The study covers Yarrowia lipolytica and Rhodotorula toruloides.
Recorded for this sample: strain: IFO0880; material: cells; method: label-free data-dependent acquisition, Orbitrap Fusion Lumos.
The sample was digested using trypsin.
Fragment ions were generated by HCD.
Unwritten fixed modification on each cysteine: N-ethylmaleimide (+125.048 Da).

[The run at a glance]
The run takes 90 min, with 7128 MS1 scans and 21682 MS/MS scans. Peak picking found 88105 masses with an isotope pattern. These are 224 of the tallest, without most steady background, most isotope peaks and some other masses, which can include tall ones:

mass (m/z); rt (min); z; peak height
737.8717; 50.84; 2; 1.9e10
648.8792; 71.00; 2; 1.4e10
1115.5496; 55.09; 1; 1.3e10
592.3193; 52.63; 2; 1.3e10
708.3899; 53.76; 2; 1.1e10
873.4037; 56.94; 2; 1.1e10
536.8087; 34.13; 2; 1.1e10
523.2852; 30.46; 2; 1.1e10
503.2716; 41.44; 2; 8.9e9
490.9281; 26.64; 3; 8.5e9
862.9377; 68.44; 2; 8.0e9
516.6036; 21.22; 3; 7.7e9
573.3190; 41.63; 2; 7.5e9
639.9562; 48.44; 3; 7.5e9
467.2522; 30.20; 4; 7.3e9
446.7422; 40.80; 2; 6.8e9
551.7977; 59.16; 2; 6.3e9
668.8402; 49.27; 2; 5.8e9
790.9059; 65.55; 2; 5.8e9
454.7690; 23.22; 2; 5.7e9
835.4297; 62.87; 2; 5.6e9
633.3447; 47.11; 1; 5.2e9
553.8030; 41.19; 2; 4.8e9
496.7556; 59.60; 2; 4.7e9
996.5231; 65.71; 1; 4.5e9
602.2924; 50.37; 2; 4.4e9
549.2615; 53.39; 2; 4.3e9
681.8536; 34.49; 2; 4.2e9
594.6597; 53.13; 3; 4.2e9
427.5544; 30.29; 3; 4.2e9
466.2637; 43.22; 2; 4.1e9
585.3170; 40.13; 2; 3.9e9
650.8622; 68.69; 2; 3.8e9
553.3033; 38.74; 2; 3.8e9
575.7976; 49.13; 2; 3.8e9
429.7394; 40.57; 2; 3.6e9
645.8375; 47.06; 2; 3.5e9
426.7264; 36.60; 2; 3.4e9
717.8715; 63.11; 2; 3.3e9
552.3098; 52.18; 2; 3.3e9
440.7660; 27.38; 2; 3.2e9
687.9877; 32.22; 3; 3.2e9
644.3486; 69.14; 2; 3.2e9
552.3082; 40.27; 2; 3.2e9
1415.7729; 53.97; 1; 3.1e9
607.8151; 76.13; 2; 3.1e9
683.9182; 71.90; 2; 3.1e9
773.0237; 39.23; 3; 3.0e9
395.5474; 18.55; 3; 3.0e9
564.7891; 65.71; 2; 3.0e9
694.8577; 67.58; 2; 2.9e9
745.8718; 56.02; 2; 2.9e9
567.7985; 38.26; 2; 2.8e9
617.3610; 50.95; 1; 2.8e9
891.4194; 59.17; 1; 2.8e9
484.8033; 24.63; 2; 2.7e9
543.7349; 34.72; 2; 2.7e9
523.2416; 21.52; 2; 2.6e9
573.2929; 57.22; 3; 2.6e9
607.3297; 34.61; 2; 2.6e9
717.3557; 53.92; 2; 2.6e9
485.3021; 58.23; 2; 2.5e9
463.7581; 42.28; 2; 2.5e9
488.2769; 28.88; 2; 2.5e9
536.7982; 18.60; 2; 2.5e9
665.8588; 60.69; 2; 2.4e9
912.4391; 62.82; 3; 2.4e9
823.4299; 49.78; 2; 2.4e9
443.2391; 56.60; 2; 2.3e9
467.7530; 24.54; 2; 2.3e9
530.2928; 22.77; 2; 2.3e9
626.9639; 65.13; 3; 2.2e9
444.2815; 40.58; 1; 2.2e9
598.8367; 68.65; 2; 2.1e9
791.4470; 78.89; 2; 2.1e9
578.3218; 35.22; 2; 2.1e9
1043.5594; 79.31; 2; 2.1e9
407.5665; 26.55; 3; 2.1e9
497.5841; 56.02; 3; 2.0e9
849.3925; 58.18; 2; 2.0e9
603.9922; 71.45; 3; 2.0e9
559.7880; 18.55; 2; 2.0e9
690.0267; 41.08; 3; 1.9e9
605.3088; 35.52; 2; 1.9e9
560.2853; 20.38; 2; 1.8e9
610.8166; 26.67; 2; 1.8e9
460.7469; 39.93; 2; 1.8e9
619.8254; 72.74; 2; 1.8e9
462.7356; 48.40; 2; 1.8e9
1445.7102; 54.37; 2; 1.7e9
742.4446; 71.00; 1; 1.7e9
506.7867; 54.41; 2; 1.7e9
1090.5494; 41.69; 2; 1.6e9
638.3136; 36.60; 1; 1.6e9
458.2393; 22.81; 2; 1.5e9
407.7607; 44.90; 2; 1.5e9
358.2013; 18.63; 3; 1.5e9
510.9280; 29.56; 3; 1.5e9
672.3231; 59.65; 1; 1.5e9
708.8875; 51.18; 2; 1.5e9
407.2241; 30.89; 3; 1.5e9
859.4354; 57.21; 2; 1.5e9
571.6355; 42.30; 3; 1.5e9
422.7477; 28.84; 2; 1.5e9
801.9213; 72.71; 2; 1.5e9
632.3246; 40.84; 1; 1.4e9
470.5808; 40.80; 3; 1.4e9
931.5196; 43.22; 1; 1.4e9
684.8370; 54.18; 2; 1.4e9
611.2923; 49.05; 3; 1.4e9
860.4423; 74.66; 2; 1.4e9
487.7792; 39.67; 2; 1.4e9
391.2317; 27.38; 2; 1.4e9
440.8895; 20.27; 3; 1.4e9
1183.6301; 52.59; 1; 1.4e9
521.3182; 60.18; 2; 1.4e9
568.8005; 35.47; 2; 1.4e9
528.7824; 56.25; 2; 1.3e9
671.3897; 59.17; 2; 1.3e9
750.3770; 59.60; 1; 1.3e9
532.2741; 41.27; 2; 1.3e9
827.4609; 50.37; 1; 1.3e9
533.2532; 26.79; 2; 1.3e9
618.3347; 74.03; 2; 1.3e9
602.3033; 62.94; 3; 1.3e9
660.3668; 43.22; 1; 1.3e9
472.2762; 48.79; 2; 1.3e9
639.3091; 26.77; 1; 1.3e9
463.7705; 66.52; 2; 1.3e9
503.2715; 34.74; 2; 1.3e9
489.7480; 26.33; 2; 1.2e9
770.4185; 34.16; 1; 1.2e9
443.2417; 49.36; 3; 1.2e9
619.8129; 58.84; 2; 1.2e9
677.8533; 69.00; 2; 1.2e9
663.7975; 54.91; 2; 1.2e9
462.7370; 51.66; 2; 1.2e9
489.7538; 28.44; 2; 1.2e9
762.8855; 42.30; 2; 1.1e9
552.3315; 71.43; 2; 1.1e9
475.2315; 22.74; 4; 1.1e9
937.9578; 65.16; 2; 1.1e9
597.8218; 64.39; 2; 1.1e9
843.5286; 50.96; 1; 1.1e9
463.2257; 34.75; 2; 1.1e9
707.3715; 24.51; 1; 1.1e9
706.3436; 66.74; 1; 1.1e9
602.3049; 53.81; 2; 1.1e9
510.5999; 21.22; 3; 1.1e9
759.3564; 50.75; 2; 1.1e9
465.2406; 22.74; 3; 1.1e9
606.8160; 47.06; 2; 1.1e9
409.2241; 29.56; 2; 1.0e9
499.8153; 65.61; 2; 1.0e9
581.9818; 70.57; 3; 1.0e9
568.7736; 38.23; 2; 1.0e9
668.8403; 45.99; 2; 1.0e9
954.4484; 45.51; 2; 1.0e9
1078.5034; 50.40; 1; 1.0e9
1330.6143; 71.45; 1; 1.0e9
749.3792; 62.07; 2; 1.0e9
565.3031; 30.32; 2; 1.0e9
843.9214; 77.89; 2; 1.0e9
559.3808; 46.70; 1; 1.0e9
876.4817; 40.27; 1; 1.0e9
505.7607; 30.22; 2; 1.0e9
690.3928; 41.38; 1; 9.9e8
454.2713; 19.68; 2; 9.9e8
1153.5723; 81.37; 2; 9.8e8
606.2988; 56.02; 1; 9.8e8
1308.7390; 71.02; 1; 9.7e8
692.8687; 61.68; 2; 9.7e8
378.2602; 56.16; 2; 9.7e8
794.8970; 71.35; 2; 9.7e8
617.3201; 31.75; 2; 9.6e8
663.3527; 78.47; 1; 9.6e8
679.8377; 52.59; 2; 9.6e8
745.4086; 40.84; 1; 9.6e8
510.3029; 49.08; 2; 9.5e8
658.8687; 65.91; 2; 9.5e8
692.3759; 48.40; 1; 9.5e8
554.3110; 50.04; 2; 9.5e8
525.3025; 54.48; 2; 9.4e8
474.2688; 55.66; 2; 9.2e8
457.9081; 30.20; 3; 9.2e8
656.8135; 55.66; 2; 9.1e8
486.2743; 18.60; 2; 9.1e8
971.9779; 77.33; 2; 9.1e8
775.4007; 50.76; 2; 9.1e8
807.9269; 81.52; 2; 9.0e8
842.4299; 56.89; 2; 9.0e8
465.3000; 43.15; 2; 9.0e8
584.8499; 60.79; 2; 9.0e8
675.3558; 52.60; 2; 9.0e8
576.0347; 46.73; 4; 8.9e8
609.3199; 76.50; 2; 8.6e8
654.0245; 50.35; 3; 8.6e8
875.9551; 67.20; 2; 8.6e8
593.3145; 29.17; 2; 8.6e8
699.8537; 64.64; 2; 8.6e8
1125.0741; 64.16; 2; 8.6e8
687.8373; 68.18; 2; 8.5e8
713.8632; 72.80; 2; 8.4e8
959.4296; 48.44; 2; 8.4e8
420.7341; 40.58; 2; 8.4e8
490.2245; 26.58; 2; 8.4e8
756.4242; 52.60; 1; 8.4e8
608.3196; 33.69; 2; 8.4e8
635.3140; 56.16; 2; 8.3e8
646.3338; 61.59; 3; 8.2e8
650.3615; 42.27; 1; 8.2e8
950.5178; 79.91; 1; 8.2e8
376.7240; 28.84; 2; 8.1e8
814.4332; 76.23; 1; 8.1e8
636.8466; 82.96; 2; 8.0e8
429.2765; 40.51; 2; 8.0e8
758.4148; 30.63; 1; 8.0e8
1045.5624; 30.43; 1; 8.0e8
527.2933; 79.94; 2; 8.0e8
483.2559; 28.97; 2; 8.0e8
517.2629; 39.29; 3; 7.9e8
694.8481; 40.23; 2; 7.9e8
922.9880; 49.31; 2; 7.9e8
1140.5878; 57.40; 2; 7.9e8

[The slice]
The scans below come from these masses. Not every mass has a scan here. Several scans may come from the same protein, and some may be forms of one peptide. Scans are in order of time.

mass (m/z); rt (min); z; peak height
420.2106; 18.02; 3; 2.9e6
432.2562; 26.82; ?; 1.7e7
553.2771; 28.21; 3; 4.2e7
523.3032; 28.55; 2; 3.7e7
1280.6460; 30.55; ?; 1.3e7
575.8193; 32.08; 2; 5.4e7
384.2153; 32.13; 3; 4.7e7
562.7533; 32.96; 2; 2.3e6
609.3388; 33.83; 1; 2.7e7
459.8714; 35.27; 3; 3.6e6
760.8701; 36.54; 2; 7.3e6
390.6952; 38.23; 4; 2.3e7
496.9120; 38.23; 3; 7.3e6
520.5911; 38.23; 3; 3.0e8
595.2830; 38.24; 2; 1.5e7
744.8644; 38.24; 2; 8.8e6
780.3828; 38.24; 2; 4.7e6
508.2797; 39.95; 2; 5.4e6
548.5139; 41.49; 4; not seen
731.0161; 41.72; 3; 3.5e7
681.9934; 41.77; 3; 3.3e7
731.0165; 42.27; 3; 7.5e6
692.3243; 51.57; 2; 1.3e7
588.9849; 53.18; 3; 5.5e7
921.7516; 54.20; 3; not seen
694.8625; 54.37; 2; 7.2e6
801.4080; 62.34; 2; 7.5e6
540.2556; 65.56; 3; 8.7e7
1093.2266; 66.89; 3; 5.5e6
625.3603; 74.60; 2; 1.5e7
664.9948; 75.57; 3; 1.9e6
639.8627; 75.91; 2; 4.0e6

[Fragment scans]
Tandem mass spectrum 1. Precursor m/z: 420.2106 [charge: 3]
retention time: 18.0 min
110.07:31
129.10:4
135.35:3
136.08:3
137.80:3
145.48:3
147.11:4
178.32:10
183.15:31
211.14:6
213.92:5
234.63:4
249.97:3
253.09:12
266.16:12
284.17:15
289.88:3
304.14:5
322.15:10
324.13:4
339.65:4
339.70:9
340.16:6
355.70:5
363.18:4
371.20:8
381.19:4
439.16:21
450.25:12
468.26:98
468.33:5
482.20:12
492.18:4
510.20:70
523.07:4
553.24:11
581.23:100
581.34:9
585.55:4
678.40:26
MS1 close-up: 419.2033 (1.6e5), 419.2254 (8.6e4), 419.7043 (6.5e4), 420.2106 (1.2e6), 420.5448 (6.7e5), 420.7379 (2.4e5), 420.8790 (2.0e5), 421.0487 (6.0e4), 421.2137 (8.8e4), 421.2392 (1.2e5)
Fragment ions: H immonium 110.07 | y1-H2O 129.10 | y1 147.11 | int PI-CO 183.15 | int PI 211.14 | y4++ 234.63 | b2 253.09 | y2-H2O 266.16 | y2 284.17 | int PSH-H2O 304.14 | int PSH 322.15 | b3 324.13 | b7++ 339.65 | y6++ 339.70 | y3 371.20 | b4 439.16 | y4-H2O 450.25 | y4 468.26 | a5 482.20 | b5-H2O 492.18 | b5 510.20 | a6 553.24 | b6 581.23 | y5 581.34 | y6 678.40
Proposed sequence: HDADAAPIPSHK
Est. probability: 0.99
Protein: BY PROTMAP: gi|472581523|gb|EMS19257.1| glycosyltransferase family 31 protein [Rhodosporidium toruloides NP11] gi|647397024|emb|CDR39791.1| RHTO0S04e09538g1_1 [Rhodosporidium toruloides] (FGENESH: predicted gene_1.388, A0A0K3C773)

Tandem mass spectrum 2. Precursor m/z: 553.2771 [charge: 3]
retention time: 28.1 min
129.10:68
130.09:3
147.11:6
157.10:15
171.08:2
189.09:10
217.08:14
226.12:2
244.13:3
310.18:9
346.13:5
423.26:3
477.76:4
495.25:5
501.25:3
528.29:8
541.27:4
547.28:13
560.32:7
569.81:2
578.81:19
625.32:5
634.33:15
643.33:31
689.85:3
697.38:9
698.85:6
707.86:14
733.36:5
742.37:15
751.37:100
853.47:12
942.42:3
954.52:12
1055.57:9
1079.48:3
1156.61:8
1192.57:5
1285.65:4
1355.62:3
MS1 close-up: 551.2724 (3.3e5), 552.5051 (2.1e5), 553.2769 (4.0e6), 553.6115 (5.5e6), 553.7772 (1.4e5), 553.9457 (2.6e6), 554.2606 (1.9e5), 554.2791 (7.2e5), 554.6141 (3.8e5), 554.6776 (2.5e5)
Fragment ions: nothing assigned
Proposed sequence: none found

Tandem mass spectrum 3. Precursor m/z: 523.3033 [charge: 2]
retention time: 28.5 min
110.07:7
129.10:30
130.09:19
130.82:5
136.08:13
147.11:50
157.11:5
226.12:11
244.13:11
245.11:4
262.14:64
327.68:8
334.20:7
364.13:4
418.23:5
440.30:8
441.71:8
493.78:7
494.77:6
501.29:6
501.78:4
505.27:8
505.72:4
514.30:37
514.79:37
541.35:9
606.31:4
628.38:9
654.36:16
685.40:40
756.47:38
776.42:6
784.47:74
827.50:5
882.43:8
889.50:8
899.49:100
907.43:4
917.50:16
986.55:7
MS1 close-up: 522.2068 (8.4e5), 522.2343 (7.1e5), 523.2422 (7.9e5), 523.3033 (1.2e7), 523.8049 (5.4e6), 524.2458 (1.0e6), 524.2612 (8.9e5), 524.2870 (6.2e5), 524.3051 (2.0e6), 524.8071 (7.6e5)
Fragment ions: y1-H2O 129.10 | y1-NH3 130.09 | y1 147.11 | y2-H2O 244.13 | y2-NH3 245.11 | y2 262.14 | b7-H2O++ 334.20 | y4 418.23 | b4 440.30 | y5 505.27 | p-H2O++ 514.30 | p-NH3++ 514.79 | b5 541.35 | y6 606.31 | b6 628.38 | b7 685.40 | a8 756.47 | y8 776.42 | b8 784.47 | y9 889.50 | b9 899.49
Proposed sequence: RLGLTSGVDK
Est. probability: 0.99
Protein: BY PROTMAP: gi|472585198|gb|EMS22764.1| cullin 4 [Rhodosporidium toruloides NP11] gi|647400035|emb|CDR45133.1| RHTO0S10e05358g1_1 [Rhodosporidium toruloides] (FGENESH: predicted gene_6.183, A0A0K3CFW2)

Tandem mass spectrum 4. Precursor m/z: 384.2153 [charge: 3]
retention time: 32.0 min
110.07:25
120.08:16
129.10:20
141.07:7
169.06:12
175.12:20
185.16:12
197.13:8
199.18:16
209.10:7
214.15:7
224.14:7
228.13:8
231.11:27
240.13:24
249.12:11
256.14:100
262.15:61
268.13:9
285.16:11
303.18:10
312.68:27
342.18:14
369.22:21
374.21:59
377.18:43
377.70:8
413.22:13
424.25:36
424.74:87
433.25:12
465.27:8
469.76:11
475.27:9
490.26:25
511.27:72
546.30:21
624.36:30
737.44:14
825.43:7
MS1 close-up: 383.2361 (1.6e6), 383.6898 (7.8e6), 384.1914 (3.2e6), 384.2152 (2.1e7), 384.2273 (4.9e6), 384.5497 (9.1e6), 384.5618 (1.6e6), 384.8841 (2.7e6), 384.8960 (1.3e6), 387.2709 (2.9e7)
Fragment ions: H immonium 110.07 | b2-H2O 169.06 | y1 175.12 | int HA 209.10 | int VQ 228.13 | y4++ 256.14 | b3-H2O 268.13 | int GVQ 285.16 | y2 303.18 | y5++ 312.68 | y6++ 369.22 | y3 374.21 | y7++ 433.25 | y4 511.27 | y5 624.36 | y6 737.44
Proposed sequence: EGVQLIHAQR
Est. probability: 0.99
Protein: BY PROTMAP: gi|472582824|gb|EMS20495.1| protein of caleosin family [Rhodosporidium toruloides NP11] gi|647402081|emb|CDR48389.1| RHTO0S17e02586g1_1 [Rhodosporidium toruloides] (FGENESH: predicted gene_13.45, A0A0K3CL38)

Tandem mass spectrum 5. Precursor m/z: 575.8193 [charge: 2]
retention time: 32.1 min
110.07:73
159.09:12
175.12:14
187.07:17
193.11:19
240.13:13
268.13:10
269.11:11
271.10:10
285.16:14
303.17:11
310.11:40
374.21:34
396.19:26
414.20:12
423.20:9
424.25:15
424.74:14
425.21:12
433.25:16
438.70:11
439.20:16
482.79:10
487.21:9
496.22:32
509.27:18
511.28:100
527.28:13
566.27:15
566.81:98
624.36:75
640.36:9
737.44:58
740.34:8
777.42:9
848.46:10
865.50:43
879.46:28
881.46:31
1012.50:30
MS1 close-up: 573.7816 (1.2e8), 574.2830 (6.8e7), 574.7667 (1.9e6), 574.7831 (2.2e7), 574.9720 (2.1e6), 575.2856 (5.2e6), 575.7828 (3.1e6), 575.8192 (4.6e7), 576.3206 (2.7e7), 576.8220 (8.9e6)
Same neutral mass as scan 4, in a different charge state and at about the same time. The peaks in common include scan 4's y1, y2, y3, y4, y5, y6 and y7++.
Fragment ions: H immonium 110.07 | y1 175.12 | b2 187.07 | b3-H2O 268.13 | int GVQ 285.16 | y2 303.17 | y3 374.21 | b4-H2O 396.19 | b4 414.20 | y7++ 433.25 | y8++ 482.79 | b5-H2O 509.27 | y4 511.28 | b5 527.28 | p-H2O++ 566.81 | y5 624.36 | b6 640.36 | y6 737.44 | b7 777.42 | b8 848.46 | y7 865.50
Proposed sequence: EGVQLIHAQR
Est. probability: 0.99
Protein: BY PROTMAP: gi|472582824|gb|EMS20495.1| protein of caleosin family [Rhodosporidium toruloides NP11] gi|647402081|emb|CDR48389.1| RHTO0S17e02586g1_1 [Rhodosporidium toruloides] (FGENESH: predicted gene_13.45, A0A0K3CL38)

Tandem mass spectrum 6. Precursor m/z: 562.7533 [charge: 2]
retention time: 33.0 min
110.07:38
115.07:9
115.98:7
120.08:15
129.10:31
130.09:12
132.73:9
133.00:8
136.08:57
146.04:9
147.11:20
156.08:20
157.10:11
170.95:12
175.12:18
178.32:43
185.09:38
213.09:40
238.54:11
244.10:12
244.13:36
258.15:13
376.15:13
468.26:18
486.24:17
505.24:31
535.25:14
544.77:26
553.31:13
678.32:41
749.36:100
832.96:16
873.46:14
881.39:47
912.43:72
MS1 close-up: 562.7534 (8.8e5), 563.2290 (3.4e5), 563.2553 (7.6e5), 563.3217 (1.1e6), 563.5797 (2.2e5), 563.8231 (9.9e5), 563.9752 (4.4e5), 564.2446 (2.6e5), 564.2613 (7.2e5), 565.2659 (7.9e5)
Fragment ions: Y immonium 136.08 | a2 185.09 | b2 213.09 | y3 244.13 | b3 376.15 | y9++ 505.24 | y6 678.32 | y7 749.36 | b7 881.39 | y8 912.43
Proposed sequence: DPYADRYPGA
Est. probability: 0.99
Protein: RHTO0S02e06788g1_1 (RHTO0S_02e06788g, A0A061AI23)

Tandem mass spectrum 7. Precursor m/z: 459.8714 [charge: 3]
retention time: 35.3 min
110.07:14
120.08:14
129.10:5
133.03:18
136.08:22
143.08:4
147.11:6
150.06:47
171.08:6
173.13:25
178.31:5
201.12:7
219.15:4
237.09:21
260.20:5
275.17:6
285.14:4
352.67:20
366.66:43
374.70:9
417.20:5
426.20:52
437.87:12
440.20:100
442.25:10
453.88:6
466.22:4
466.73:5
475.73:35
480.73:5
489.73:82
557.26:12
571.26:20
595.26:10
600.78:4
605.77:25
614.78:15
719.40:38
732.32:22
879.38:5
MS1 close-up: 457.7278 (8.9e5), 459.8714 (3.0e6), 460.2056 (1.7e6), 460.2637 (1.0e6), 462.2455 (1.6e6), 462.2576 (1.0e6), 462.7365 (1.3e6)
Fragment ions: H immonium 110.07 | F immonium 120.08 | Y immonium 136.08 | y1 150.06 | y2 237.09 | int HF 285.14 | b6++ 366.66 | b7++ 440.20 | b4 466.22 | b8-H2O++ 480.73 | b8++ 489.73 | b9++ 571.26 | b5 595.26 | b10-H2O++ 605.77 | b10++ 614.78 | b6 732.32 | b7 879.38
Proposed sequence: GDRHEHFVYSM
Est. probability: 0.99
Protein: MFS general substrate transporter (AAT19DRAFT_13238, A0A2T0ADX8)

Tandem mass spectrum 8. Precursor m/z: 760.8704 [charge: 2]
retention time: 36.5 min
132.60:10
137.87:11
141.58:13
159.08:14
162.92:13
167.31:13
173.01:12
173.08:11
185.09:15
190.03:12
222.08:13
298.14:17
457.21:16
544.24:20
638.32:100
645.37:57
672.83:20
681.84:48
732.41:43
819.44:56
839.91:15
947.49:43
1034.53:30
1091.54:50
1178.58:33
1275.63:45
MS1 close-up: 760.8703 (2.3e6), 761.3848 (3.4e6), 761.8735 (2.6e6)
Fragment ions: b2 159.08 | int SP 185.09 | int PSGSGA 457.21 | y13++ 638.32 | y5 645.37 | y14-H2O++ 672.83 | y14++ 681.84 | y6 732.41 | y7 819.44 | y9 947.49 | y10 1034.53 | y11 1091.54 | y12 1178.58 | y13 1275.63
Proposed sequence: SASPSGSGASSPPYLR
Est. probability: 0.99
Protein: FGENESH: predicted gene_12.102 protein (FGENESH: predicted gene_12.102, A0A0K3CSB8)

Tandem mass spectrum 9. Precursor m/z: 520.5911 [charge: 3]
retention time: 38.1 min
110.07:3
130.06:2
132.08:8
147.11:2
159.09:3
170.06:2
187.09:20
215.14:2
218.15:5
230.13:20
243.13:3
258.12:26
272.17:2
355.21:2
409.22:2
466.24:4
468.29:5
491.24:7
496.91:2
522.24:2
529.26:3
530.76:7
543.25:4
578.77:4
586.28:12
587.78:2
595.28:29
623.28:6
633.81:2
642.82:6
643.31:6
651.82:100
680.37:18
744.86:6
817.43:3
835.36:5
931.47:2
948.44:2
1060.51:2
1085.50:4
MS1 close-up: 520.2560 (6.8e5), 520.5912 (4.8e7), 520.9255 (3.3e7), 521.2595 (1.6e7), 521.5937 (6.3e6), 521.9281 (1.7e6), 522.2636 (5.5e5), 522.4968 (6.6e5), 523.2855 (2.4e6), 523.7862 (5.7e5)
Fragment ions: H immonium 110.07 | y1 147.11 | W immonium 159.09 | int LE-CO 215.14 | y2 218.15 | a2 230.13 | int LE 243.13 | b2 258.12 | y3 355.21 | y7++ 409.22 | y8++ 466.24 | y4 468.29 | y12+++ 496.91 | y9++ 530.76 | y10-H2O++ 586.28 | y10++ 595.28 | y11-H2O++ 642.82 | y11-NH3++ 643.31 | y11++ 651.82 | y6 680.37 | y12++ 744.86 | y7 817.43 | y8 931.47 | y9 1060.51
Proposed sequence: AWLEENHPDLHAK
Est. probability: 0.99
Protein: Translation machinery-associated protein 22 (RHTO0S_02e07734g, A0A061AIA5)

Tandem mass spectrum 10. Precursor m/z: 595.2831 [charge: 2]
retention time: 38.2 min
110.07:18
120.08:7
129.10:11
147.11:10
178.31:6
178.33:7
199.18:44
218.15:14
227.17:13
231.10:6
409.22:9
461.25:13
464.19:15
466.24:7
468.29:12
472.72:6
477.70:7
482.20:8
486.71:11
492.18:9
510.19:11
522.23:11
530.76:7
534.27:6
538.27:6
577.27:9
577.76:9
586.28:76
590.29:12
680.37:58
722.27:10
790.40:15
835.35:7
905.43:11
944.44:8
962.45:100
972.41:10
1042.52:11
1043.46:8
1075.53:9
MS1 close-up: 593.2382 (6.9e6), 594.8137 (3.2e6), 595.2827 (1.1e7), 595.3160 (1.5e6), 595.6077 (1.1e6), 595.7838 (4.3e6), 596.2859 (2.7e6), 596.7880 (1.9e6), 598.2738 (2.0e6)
Compared with scan 9, the neutral mass is about 370.20 Da lighter. The two peak together, so the shorter may have broken off the longer in the ion source. Recurring here: that scan's y1, y2, y4, y6, y7++, y8++ and y9++.
Fragment ions: H immonium 110.07 | y1-H2O 129.10 | y1 147.11 | y2 218.15 | a2 231.10 | y7++ 409.22 | int NHPD 464.19 | y8++ 466.24 | y4 468.29 | b8-H2O++ 477.70 | a4 482.20 | b8++ 486.71 | b4-H2O 492.18 | b4 510.19 | b9++ 522.23 | y9++ 530.76 | p-H2O++ 586.28 | y6 680.37 | b6 722.27 | b7 835.35 | b8 972.41 | y9-H2O 1042.52 | b9 1043.46
Proposed sequence: EENHPDLHAK
Est. probability: 0.99
Protein: Translation machinery-associated protein 22 (RHTO0S_02e07734g, A0A061AIA5)

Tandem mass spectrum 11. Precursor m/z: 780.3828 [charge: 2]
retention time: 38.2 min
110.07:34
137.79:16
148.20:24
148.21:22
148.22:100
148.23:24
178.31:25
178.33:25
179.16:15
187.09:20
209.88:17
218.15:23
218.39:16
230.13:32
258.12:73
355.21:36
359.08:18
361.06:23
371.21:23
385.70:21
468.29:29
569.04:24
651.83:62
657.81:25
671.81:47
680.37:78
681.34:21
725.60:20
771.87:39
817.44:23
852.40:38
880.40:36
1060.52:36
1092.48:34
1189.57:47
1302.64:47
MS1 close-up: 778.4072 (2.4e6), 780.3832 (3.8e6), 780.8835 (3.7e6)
Same neutral mass as scan 9, at another charge and at about the same time. The peaks in common include scan 9's b2, y2, y3, y4, y6, y7, y9 and y11++.
Fragment ions: H immonium 110.07 | y2 218.15 | a2 230.13 | b2 258.12 | y3 355.21 | b3 371.21 | y4 468.29 | y11++ 651.83 | b11++ 671.81 | y6 680.37 | p-NH3++ 771.87 | y7 817.44 | a7 852.40 | b7 880.40 | y9 1060.52 | b9 1092.48 | y10 1189.57 | y11 1302.64
Proposed sequence: AWLEENHPDLHAK
Est. probability: 0.99
Protein: Translation machinery-associated protein 22 (RHTO0S_02e07734g, A0A061AIA5)

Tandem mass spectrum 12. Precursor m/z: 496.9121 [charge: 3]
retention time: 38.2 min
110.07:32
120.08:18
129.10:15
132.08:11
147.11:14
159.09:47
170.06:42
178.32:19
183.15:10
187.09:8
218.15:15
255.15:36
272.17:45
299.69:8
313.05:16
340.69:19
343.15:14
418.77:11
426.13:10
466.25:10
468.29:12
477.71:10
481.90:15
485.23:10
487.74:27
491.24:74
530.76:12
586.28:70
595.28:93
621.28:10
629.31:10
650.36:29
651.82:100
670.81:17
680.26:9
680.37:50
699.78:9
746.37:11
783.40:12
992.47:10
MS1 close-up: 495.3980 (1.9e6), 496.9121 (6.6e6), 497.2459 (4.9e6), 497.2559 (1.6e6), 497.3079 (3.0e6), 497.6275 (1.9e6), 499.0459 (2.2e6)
Relative to scan 11, the neutral mass is about 71.04 Da lighter. The two peak together, so the shorter may have broken off the longer in the ion source. Recurring here: scan 11's y2, y4, y6 and y11++.
Fragment ions: H immonium 110.07 | y1-H2O 129.10 | y1 147.11 | W immonium 159.09 | y2 218.15 | a2 272.17 | y6++ 340.69 | y8++ 466.25 | y4 468.29 | p-NH3+++ 491.24 | y9++ 530.76 | y10-H2O++ 586.28 | y10++ 595.28 | y11++ 651.82 | y6 680.37
Proposed sequence: WLEENHPDLHAK
Est. probability: 0.99
Protein: Translation machinery-associated protein 22 (RHTO0S_02e07734g, A0A061AIA5)

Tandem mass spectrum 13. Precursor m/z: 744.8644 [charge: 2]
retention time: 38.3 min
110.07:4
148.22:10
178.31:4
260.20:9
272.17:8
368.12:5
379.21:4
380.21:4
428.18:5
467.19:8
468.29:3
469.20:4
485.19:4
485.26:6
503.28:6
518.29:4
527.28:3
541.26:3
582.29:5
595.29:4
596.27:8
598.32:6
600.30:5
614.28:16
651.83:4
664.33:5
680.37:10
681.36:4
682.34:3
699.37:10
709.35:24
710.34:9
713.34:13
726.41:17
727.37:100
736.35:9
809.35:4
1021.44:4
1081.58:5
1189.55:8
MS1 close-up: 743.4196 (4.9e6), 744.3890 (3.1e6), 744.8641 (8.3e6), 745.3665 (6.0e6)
The same neutral mass as scan 12, in a different charge state and at about the same time. The peaks in common include scan 12's y4, y6, y10++ and y11++.
Fragment ions: H immonium 110.07 | a2 272.17 | y4 468.29 | y10++ 595.29 | y11++ 651.83 | y6 680.37 | p-NH3++ 736.35 | b6 809.35 | b8 1021.44 | y10 1189.55
Proposed sequence: WLEENHPDLHAK
Est. probability: 0.60
Protein: Translation machinery-associated protein 22 (RHTO0S_02e07734g, A0A061AIA5), if the peptide is right

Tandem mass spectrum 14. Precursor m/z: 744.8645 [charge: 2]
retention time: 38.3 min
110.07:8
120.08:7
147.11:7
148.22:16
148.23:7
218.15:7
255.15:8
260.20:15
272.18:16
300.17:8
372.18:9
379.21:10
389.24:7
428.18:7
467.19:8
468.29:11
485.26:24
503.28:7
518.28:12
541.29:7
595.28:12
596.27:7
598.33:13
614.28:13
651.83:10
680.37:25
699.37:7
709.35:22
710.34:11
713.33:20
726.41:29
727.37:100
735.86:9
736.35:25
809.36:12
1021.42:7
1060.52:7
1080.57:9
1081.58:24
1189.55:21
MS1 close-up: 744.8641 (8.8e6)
The same neutral mass as scan 12, at another charge and at about the same time. Recurring here: that scan's y1, y2, y4, y6, y10++ and y11++.
Fragment ions: H immonium 110.07 | y1 147.11 | y2 218.15 | a2 272.18 | b2 300.17 | int LEE 372.18 | y4 468.29 | y10++ 595.28 | y11++ 651.83 | y6 680.37 | p-H2O++ 735.86 | p-NH3++ 736.35 | b6 809.36 | b8 1021.42 | y9 1060.52 | y10 1189.55
Proposed sequence: WLEENHPDLHAK
Est. probability: 0.99
Protein: Translation machinery-associated protein 22 (RHTO0S_02e07734g, A0A061AIA5)

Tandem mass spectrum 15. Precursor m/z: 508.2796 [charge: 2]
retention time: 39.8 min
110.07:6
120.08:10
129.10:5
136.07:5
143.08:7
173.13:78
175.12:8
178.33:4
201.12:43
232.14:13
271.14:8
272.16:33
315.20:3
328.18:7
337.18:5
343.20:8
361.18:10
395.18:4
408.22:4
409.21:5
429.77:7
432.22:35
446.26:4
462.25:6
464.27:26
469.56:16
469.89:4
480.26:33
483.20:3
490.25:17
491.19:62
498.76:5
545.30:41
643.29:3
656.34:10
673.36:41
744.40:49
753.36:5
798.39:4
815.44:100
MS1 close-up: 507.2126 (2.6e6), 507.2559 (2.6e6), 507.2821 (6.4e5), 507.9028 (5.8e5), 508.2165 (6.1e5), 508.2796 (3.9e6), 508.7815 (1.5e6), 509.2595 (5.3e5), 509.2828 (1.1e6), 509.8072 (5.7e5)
Fragment ions: int AA 143.08 | a2 173.13 | y1 175.12 | b2 201.12 | y2 232.14 | int AAQ 271.14 | b3 272.16 | a4 315.20 | y6-H2O++ 328.18 | y6++ 337.18 | b4 343.20 | y3 361.18 | y8++ 408.22 | y4 432.22 | y5 545.30 | y6-NH3 656.34 | y6 673.36 | y7 744.40 | y8 815.44
Proposed sequence: SLAAQLAEGR
Est. probability: 0.99
Protein: PIN domain-containing protein (FGENESH: predicted gene_3.568, A0A0K3CGD3)

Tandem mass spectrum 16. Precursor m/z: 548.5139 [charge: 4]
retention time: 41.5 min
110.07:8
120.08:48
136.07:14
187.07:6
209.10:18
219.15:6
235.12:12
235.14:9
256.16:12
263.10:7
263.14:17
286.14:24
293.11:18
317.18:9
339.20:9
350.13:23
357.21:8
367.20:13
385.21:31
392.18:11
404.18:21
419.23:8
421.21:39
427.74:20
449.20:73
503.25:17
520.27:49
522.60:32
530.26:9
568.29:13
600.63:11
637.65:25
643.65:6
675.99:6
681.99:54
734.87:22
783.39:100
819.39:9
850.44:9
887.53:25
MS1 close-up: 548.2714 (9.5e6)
Fragment ions: H immonium 110.07 | F immonium 120.08 | Y immonium 136.07 | b2 263.10 | y14+++ 522.60 | y15+++ 568.29 | y16+++ 600.63 | y17+++ 643.65 | y18+++ 681.99 | y13++ 734.87 | y14++ 783.39
Proposed sequence: FDEPHPPYDRPGYGPPPPR
Est. probability: 0.90
Protein: RHTO0S02e06788g1_1 (RHTO0S_02e06788g, A0A061AI23)

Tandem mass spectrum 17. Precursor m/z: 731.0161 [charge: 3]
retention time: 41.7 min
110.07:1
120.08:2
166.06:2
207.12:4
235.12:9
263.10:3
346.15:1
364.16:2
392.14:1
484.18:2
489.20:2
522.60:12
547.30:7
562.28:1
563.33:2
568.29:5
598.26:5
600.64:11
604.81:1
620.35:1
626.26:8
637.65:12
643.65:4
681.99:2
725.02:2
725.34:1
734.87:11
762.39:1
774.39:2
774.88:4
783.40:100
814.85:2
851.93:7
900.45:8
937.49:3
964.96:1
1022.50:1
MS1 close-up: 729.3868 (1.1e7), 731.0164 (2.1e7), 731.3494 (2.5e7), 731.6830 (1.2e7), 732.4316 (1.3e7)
Same neutral mass as scan 16, in a different charge state and at about the same time. Recurring here: scan 16's b2, y13++, y14++, y16+++, y17+++ and y18+++.
Fragment ions: H immonium 110.07 | F immonium 120.08 | int PH-CO 207.12 | int PH 235.12 | b2 263.10 | int EPH-H2O 346.15 | int EPH 364.16 | b3 392.14 | b4 489.20 | y10++ 547.30 | y5 563.33 | a5 598.26 | y16+++ 600.64 | y11++ 604.81 | y6 620.35 | b5 626.26 | y17+++ 643.65 | y18+++ 681.99 | p-H2O+++ 725.02 | p-NH3+++ 725.34 | y13++ 734.87 | y14-H2O++ 774.39 | y14-NH3++ 774.88 | y14++ 783.40 | b14++ 814.85 | y15++ 851.93 | y16++ 900.45 | y9 937.49 | y18++ 1022.50
Proposed sequence: FDEPHPPYDRPGYGPPPPR
Est. probability: 0.99
Protein: RHTO0S02e06788g1_1 (RHTO0S_02e06788g, A0A061AI23)

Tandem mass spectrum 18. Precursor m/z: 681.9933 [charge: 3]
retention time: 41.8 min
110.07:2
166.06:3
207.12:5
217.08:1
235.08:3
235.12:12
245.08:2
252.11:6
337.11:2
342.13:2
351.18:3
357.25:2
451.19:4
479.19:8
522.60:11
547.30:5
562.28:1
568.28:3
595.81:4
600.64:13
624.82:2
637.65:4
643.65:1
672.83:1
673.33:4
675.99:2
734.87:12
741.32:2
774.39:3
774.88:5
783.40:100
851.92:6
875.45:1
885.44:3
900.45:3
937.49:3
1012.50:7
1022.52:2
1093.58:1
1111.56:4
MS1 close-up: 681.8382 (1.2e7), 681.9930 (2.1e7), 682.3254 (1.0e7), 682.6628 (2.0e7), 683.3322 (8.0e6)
Against scan 17, the neutral mass is about 147.07 Da lighter. Recurring here: that scan's y9, y10++, y13++, y14++, y15++, y16++, y16+++ and y17+++. Moved by the same mass, divided by the ion's charge: that scan's b3 to 245.08 (b2 here), b4 to 342.13 (b3 here), b5 to 479.19 (b4 here), b14++ to 741.32 (b13++ here).
Fragment ions: H immonium 110.07 | int PH-CO 207.12 | a2 217.08 | int PH 235.12 | b2 245.08 | b3 342.13 | a4 451.19 | b4 479.19 | y10++ 547.30 | y15+++ 568.28 | y11-H2O++ 595.81 | y16+++ 600.64 | y17+++ 643.65 | p-H2O+++ 675.99 | y13++ 734.87 | b13++ 741.32 | y14-H2O++ 774.39 | y14-NH3++ 774.88 | y14++ 783.40 | y15++ 851.92 | y16++ 900.45 | y9 937.49
Proposed sequence: DEPHPPYDRPGYGPPPPR
Est. probability: 0.90
Protein: RHTO0S02e06788g1_1 (RHTO0S_02e06788g, A0A061AI23)

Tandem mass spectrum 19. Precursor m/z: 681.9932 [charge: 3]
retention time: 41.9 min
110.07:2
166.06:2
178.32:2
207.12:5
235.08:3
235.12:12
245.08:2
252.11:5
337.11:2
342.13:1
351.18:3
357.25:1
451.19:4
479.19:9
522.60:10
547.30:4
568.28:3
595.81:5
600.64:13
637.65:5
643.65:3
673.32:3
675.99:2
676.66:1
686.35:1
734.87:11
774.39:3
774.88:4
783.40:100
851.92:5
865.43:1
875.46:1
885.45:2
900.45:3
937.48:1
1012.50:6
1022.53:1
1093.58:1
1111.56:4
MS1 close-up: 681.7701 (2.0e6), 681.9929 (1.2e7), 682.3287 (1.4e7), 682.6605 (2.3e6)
Same precursor as scan 18 and at about the same time. The peaks in common include scan 18's y10++, y13++, y14++, y15++, y15+++, y16++, y16+++ and y17+++.
Fragment ions: H immonium 110.07 | int PH-CO 207.12 | int PH 235.12 | b2 245.08 | b3 342.13 | a4 451.19 | b4 479.19 | y10++ 547.30 | y15+++ 568.28 | y11-H2O++ 595.81 | y16+++ 600.64 | y17+++ 643.65 | p-H2O+++ 675.99 | y12++ 686.35 | y13++ 734.87 | y14-H2O++ 774.39 | y14-NH3++ 774.88 | y14++ 783.40 | y15++ 851.92 | y16++ 900.45 | y9 937.48 | y10 1093.58
Proposed sequence: DEPHPPYDRPGYGPPPPR
Est. probability: 0.90
Protein: RHTO0S02e06788g1_1 (RHTO0S_02e06788g, A0A061AI23)

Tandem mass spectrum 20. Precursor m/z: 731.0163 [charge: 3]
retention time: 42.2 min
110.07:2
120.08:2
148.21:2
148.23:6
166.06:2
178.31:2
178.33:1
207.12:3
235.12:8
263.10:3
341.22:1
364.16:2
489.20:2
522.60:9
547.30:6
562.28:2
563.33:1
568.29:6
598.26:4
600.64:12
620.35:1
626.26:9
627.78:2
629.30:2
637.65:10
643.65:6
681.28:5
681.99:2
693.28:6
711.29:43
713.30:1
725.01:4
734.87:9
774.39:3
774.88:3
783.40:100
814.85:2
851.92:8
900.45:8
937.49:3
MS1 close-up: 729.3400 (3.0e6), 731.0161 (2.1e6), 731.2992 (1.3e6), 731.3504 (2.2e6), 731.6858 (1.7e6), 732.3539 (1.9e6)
Same neutral mass as scan 16, at another charge. Recurring here: that scan's b2, y13++, y14++, y16+++, y17+++ and y18+++.
Fragment ions: H immonium 110.07 | F immonium 120.08 | int PH-CO 207.12 | int PH 235.12 | b2 263.10 | int EPH 364.16 | b4 489.20 | y10++ 547.30 | y5 563.33 | a5 598.26 | y16+++ 600.64 | y6 620.35 | b5 626.26 | b10++ 627.78 | int PPYDR 629.30 | y17+++ 643.65 | y18+++ 681.99 | p-H2O+++ 725.01 | y13++ 734.87 | y14-H2O++ 774.39 | y14-NH3++ 774.88 | y14++ 783.40 | b14++ 814.85 | y15++ 851.92 | y16++ 900.45 | y9 937.49
Proposed sequence: FDEPHPPYDRPGYGPPPPR
Est. probability: 0.99
Protein: RHTO0S02e06788g1_1 (RHTO0S_02e06788g, A0A061AI23)

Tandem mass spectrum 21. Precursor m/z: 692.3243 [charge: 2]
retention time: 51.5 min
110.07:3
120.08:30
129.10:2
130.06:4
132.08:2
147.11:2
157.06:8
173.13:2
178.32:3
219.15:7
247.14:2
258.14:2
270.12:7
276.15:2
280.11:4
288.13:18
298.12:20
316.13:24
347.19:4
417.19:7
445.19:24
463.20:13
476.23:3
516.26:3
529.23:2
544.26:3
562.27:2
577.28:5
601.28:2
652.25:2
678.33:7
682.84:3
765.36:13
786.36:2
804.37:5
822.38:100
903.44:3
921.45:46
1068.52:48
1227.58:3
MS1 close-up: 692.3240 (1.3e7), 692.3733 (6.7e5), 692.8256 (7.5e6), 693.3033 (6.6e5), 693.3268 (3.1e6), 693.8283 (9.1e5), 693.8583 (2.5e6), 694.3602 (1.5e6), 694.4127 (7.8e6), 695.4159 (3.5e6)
Fragment ions: F immonium 120.08 | y1-H2O 129.10 | y1 147.11 | int FV-CO 219.15 | int FV 247.14 | y2-H2O 258.14 | y2 276.15 | a2 288.13 | b2-H2O 298.12 | b2 316.13 | y3 347.19 | b3-H2O 445.19 | b3 463.20 | y4 476.23 | b4-H2O 544.26 | b4 562.27 | y5 577.28 | b5-H2O 601.28 | y6 678.33 | y7 765.36 | y8-H2O 804.37 | y8 822.38 | y9-H2O 903.44 | y9 921.45 | y10 1068.52
Proposed sequence: EWFVGSTTEAEK
Est. probability: 0.99
Protein: BY PROTMAP: gi|472581523|gb|EMS19257.1| glycosyltransferase family 31 protein [Rhodosporidium toruloides NP11] gi|647397024|emb|CDR39791.1| RHTO0S04e09538g1_1 [Rhodosporidium toruloides] (FGENESH: predicted gene_1.388, A0A0K3C773)

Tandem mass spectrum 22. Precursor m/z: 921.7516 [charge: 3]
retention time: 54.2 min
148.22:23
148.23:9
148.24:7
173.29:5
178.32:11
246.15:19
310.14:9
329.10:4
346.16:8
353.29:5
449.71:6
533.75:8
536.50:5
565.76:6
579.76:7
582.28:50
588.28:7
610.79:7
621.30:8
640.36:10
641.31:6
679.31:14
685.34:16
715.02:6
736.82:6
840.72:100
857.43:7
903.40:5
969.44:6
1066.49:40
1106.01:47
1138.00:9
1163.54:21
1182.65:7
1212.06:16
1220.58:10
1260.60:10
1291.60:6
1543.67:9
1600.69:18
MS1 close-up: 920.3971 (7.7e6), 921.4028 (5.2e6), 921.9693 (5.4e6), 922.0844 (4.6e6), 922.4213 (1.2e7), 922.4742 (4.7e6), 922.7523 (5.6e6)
Fragment ions: y2 246.15 | int PPD 310.14 | y10++ 533.75 | y11++ 582.28 | y12++ 610.79 | y5 621.30 | b14++ 736.82 | y24+++ 840.72 | y9 969.44 | y10 1066.49 | y21++ 1106.01 | y11 1163.54 | y23++ 1212.06 | y12 1220.58 | y24++ 1260.60 | y13 1291.60 | b15 1543.67 | b16 1600.69
Proposed sequence: N[+0.9840]GAPPDPYGRDPYAAGPPGGYAPYDAR
Est. probability: 0.85
Protein: RHTO0S02e06788g1_1 (RHTO0S_02e06788g, A0A061AI23)

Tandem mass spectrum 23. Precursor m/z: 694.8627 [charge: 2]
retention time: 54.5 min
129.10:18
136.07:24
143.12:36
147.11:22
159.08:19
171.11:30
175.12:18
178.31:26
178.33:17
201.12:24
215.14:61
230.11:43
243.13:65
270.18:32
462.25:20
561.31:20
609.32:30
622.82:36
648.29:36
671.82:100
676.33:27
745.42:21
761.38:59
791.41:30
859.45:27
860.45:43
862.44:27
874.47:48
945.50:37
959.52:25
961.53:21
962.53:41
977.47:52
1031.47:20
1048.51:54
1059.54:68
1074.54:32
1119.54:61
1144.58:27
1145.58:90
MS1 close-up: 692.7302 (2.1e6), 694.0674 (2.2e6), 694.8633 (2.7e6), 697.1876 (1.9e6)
Fragment ions: a2 143.12 | b2 171.11 | y1 175.12 | b3 270.18 | y4 462.25 | y5 561.31 | y7 791.41 | y8 862.44 | y9 977.47 | y10-NH3 1031.47 | y10 1048.51 | y11 1119.54
Proposed sequence: GIVAADATEVGMVR
Est. probability: 0.99
Protein: BY PROTMAP: gi|472586065|gb|EMS23607.1| amino acid transmembrane transporter [Rhodosporidium toruloides NP11] gi|647395531|emb|CDR37014.1| RHTO0S02e09758g1_1 [Rhodosporidium toruloides] (FGENESH: predicted gene_1.163, A0A0K3C6N8)

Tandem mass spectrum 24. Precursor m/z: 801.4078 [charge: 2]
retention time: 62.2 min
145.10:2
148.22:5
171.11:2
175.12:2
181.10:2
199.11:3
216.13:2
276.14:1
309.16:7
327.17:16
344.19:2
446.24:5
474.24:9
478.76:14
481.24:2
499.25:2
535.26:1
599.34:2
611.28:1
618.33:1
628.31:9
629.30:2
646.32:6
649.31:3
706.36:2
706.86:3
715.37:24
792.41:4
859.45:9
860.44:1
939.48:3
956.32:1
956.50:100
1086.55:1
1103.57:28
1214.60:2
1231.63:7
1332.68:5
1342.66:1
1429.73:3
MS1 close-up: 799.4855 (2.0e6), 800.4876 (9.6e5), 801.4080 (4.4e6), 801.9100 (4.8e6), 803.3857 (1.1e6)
Fragment ions: a2 145.10 | int TP-CO 171.11 | y1 175.12 | int TP-H2O 181.10 | int TP 199.11 | int QF 276.14 | int PTQ-H2O 309.16 | int PTQ 327.17 | int PTQF 474.24 | y8++ 478.76 | b5-H2O 481.24 | b5 499.25 | y4 535.26 | b6-H2O 628.31 | b6-NH3 629.30 | b6 646.32 | y5 649.31 | y12-H2O++ 706.36 | y12-NH3++ 706.86 | y12++ 715.37 | p-H2O++ 792.41 | y7 859.45 | y8-NH3 939.48 | y8 956.50 | y9-NH3 1086.55 | y9 1103.57 | y10-NH3 1214.60 | y10 1231.63 | y11 1332.68 | y12 1429.73
Proposed sequence: ATPTQFPPLNQMTR
Est. probability: 0.99
Protein: Chromatin modification-related protein EAF3 (FGENESH: predicted gene_9.269, A0A0K3CK49)

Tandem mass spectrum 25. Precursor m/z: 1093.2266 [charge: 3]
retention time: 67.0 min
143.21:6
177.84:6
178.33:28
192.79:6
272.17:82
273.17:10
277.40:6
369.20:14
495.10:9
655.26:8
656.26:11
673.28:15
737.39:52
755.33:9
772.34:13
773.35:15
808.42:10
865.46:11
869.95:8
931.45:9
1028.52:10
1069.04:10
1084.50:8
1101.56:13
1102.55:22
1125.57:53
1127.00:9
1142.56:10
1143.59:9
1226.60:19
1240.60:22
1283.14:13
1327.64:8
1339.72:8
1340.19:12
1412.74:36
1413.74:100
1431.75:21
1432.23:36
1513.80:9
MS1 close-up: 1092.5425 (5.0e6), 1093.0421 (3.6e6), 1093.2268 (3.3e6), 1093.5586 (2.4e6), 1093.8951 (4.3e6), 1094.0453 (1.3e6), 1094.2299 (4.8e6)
Fragment ions: y2 272.17 | y7++ 369.20 | y7 737.39 | y8 808.42 | y9 865.46 | y10 1028.52 | y21++ 1069.04 | y11 1125.57 | y24++ 1226.60 | y12 1240.60 | y25++ 1283.14 | y28++ 1431.75
Proposed sequence: LSTNPSLLSLDRPASPSTTVDPYGAPPPSSPR
Est. probability: 0.90
Protein: PIN domain-containing protein (FGENESH: predicted gene_3.568, A0A0K3CGD3)
Apparently also in the isolation window: EATQNEVPTIGITDTNLDPR (2+, m/z 1092.54): b6 673.28 | b7 772.34 | y8 931.45 | y10 1101.56 | y13 1412.74

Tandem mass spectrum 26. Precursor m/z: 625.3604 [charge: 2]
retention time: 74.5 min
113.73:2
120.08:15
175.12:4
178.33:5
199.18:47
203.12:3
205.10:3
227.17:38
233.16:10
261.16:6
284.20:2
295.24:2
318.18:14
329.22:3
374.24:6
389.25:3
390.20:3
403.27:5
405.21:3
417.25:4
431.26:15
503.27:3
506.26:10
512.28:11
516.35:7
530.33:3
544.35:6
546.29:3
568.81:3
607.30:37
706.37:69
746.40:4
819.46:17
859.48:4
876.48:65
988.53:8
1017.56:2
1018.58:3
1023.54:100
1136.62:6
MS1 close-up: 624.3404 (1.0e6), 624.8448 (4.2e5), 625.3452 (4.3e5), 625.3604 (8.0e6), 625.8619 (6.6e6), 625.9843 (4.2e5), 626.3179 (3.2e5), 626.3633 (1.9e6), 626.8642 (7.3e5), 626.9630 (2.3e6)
Fragment ions: F immonium 120.08 | y1 175.12 | a2 199.18 | int FG 205.10 | b2 227.17 | int LF-CO 233.16 | int LF 261.16 | int LFG 318.18 | b3 374.24 | a4 403.27 | y3 405.21 | int FGIV 417.25 | b4 431.26 | y9-H2O++ 503.27 | y4 506.26 | y9++ 512.28 | a5 516.35 | b5 544.35 | y10++ 568.81 | y5 607.30 | y6 706.37 | y7 819.46 | y8 876.48 | y9 1023.54 | y10 1136.62
Proposed sequence: LLFGIVTTTER
Est. probability: 0.99
Protein: BY PROTMAP: gi|472581523|gb|EMS19257.1| glycosyltransferase family 31 protein [Rhodosporidium toruloides NP11] gi|647397024|emb|CDR39791.1| RHTO0S04e09538g1_1 [Rhodosporidium toruloides] (FGENESH: predicted gene_1.388, A0A0K3C773)

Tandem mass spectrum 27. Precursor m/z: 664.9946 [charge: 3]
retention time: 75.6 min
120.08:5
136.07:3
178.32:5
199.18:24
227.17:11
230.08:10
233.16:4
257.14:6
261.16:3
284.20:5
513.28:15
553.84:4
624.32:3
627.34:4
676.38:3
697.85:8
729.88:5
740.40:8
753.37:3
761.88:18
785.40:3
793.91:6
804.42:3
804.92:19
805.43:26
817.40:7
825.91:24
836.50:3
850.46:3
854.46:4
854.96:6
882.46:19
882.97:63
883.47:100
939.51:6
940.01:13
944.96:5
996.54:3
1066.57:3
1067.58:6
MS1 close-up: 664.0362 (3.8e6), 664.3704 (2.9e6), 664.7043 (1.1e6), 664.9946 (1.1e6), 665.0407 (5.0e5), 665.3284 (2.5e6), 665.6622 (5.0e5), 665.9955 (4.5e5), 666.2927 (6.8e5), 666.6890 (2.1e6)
Fragment ions: F immonium 120.08 | b2 230.08 | y9++ 624.32 | y10++ 697.85 | y11-CH4SO++ 729.88 | y11-NH3++ 753.37 | y11++ 761.88 | y12-CH4SO++ 793.91 | y12-NH3++ 817.40 | y12++ 825.91 | y13-CH4SO++ 850.46 | y13++ 882.46
Proposed sequence: DNIQQFLQWM[+15.9949]DLNRR
Est. probability: 0.90
Protein: Chromatin modification-related protein EAF3 (FGENESH: predicted gene_9.269, A0A0K3CK49)

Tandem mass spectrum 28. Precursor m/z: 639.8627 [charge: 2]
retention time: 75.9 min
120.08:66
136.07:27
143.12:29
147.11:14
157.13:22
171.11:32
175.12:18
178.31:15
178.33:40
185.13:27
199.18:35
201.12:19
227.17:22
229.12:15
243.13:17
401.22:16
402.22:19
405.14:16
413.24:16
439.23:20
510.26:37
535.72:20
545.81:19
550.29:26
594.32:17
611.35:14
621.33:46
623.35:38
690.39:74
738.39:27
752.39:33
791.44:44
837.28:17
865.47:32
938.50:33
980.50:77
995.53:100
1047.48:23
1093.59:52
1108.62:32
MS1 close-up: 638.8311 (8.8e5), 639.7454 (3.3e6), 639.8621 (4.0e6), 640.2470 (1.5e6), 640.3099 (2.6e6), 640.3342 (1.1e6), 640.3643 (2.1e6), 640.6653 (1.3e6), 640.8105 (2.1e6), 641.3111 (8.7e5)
Fragment ions: F immonium 120.08 | a2 143.12 | b2 171.11 | y1 175.12 | y10-H2O++ 545.81 | y6 690.39 | y7 791.44 | y8 938.50 | y9 995.53 | y10 1108.62
Proposed sequence: AVLGFTPAFVTR
Est. probability: 0.99
Protein: Ubiquinol-cytochrome-c reductase complex subunit (QCR10)-domain containing protein (AAT19DRAFT_13608, A0A2T0AC13)

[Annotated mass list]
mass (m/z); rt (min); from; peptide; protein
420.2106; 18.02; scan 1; HDADAAPIPSHK; BY PROTMAP: gi|472581523|gb|EMS19257.1| glycosyltransferase family 31 protein [Rhodosporidium toruloides NP11] gi|647397024|emb|CDR39791.1| RHTO0S04e09538g1_1 [Rhodosporidium toruloides] (A0A0K3C773)
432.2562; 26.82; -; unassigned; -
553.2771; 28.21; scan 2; unassigned; -
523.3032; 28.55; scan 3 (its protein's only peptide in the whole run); RLGLTSGVDK; BY PROTMAP: gi|472585198|gb|EMS22764.1| cullin 4 [Rhodosporidium toruloides NP11] gi|647400035|emb|CDR45133.1| RHTO0S10e05358g1_1 [Rhodosporidium toruloides] (A0A0K3CFW2) (rests on one peptide)
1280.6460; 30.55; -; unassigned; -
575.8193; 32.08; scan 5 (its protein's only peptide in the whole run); EGVQLIHAQR; BY PROTMAP: gi|472582824|gb|EMS20495.1| protein of caleosin family [Rhodosporidium toruloides NP11] gi|647402081|emb|CDR48389.1| RHTO0S17e02586g1_1 [Rhodosporidium toruloides] (A0A0K3CL38) (rests on one peptide)
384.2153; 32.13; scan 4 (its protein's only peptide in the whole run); EGVQLIHAQR; BY PROTMAP: gi|472582824|gb|EMS20495.1| protein of caleosin family [Rhodosporidium toruloides NP11] gi|647402081|emb|CDR48389.1| RHTO0S17e02586g1_1 [Rhodosporidium toruloides] (A0A0K3CL38) (rests on one peptide)
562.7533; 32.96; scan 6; DPYADRYPGA; RHTO0S02e06788g1_1 (A0A061AI23)
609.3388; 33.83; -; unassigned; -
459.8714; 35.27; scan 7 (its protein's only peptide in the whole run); GDRHEHFVYSM; MFS general substrate transporter (A0A2T0ADX8) (rests on one peptide)
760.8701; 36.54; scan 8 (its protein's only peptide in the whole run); SASPSGSGASSPPYLR; FGENESH: predicted gene_12.102 protein (A0A0K3CSB8) (rests on one peptide)
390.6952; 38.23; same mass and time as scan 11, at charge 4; AWLEENHPDLHAK; Translation machinery-associated protein 22 (A0A061AIA5)
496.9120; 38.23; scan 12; WLEENHPDLHAK; Translation machinery-associated protein 22 (A0A061AIA5)
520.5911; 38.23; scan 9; AWLEENHPDLHAK; Translation machinery-associated protein 22 (A0A061AIA5)
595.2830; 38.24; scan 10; EENHPDLHAK; Translation machinery-associated protein 22 (A0A061AIA5)
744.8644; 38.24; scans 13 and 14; WLEENHPDLHAK; Translation machinery-associated protein 22 (A0A061AIA5)
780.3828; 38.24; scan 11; AWLEENHPDLHAK; Translation machinery-associated protein 22 (A0A061AIA5)
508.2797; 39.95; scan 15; SLAAQLAEGR; PIN domain-containing protein (A0A0K3CGD3)
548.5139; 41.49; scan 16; FDEPHPPYDRPGYGPPPPR; RHTO0S02e06788g1_1 (A0A061AI23)
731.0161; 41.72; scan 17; FDEPHPPYDRPGYGPPPPR; RHTO0S02e06788g1_1 (A0A061AI23)
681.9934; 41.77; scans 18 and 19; DEPHPPYDRPGYGPPPPR; RHTO0S02e06788g1_1 (A0A061AI23)
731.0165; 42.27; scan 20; FDEPHPPYDRPGYGPPPPR; RHTO0S02e06788g1_1 (A0A061AI23)
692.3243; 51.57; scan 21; EWFVGSTTEAEK; BY PROTMAP: gi|472581523|gb|EMS19257.1| glycosyltransferase family 31 protein [Rhodosporidium toruloides NP11] gi|647397024|emb|CDR39791.1| RHTO0S04e09538g1_1 [Rhodosporidium toruloides] (A0A0K3C773)
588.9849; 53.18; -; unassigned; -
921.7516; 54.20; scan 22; N[+0.9840]GAPPDPYGRDPYAAGPPGGYAPYDAR; RHTO0S02e06788g1_1 (A0A061AI23)
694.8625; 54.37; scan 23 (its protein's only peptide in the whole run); GIVAADATEVGMVR; BY PROTMAP: gi|472586065|gb|EMS23607.1| amino acid transmembrane transporter [Rhodosporidium toruloides NP11] gi|647395531|emb|CDR37014.1| RHTO0S02e09758g1_1 [Rhodosporidium toruloides] (A0A0K3C6N8) (rests on one peptide)
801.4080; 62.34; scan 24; ATPTQFPPLNQMTR; Chromatin modification-related protein EAF3 (A0A0K3CK49)
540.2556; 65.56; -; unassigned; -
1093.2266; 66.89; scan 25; LSTNPSLLSLDRPASPSTTVDPYGAPPPSSPR; PIN domain-containing protein (A0A0K3CGD3)
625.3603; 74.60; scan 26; LLFGIVTTTER; BY PROTMAP: gi|472581523|gb|EMS19257.1| glycosyltransferase family 31 protein [Rhodosporidium toruloides NP11] gi|647397024|emb|CDR39791.1| RHTO0S04e09538g1_1 [Rhodosporidium toruloides] (A0A0K3C773)
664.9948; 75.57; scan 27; DNIQQFLQWM[+15.9949]DLNRR; Chromatin modification-related protein EAF3 (A0A0K3CK49)
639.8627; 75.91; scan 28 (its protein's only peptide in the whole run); AVLGFTPAFVTR; Ubiquinol-cytochrome-c reductase complex subunit (QCR10)-domain containing protein (A0A2T0AC13) (rests on one peptide)

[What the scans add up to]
- Scans 1, 21 and 26: 3 peptides of BY PROTMAP: gi|472581523|gb|EMS19257.1| glycosyltransferase family 31 protein [Rhodosporidium toruloides NP11] gi|647397024|emb|CDR39791.1| RHTO0S04e09538g1_1 [Rhodosporidium toruloides] (FGENESH: predicted gene_1.388, A0A0K3C773). These scans cover residues 155-166, 193-203 and 317-328 of its 578 residues.
- Scans 6, 16, 17, 18, 19, 20 and 22: 4 peptides of RHTO0S02e06788g1_1 (RHTO0S_02e06788g, A0A061AI23). These scans cover residues 277-295, 376-385 and 475-501 of its 529 residues.
- Scans 9, 10, 11, 12 and 14: 3 peptides of Translation machinery-associated protein 22 (RHTO0S_02e07734g, A0A061AIA5). These scans cover residues 44-56 of its 218 residues. Scan 13 may belong here too.
- Scans 15 and 25: 2 peptides of PIN domain-containing protein (FGENESH: predicted gene_3.568, A0A0K3CGD3). These scans cover residues 107-138 and 1142-1151 of its 1482 residues.
- Scans 24 and 27: 2 peptides of Chromatin modification-related protein EAF3 (FGENESH: predicted gene_9.269, A0A0K3CK49). These scans cover residues 450-463 and 1216-1230 of its 1250 residues.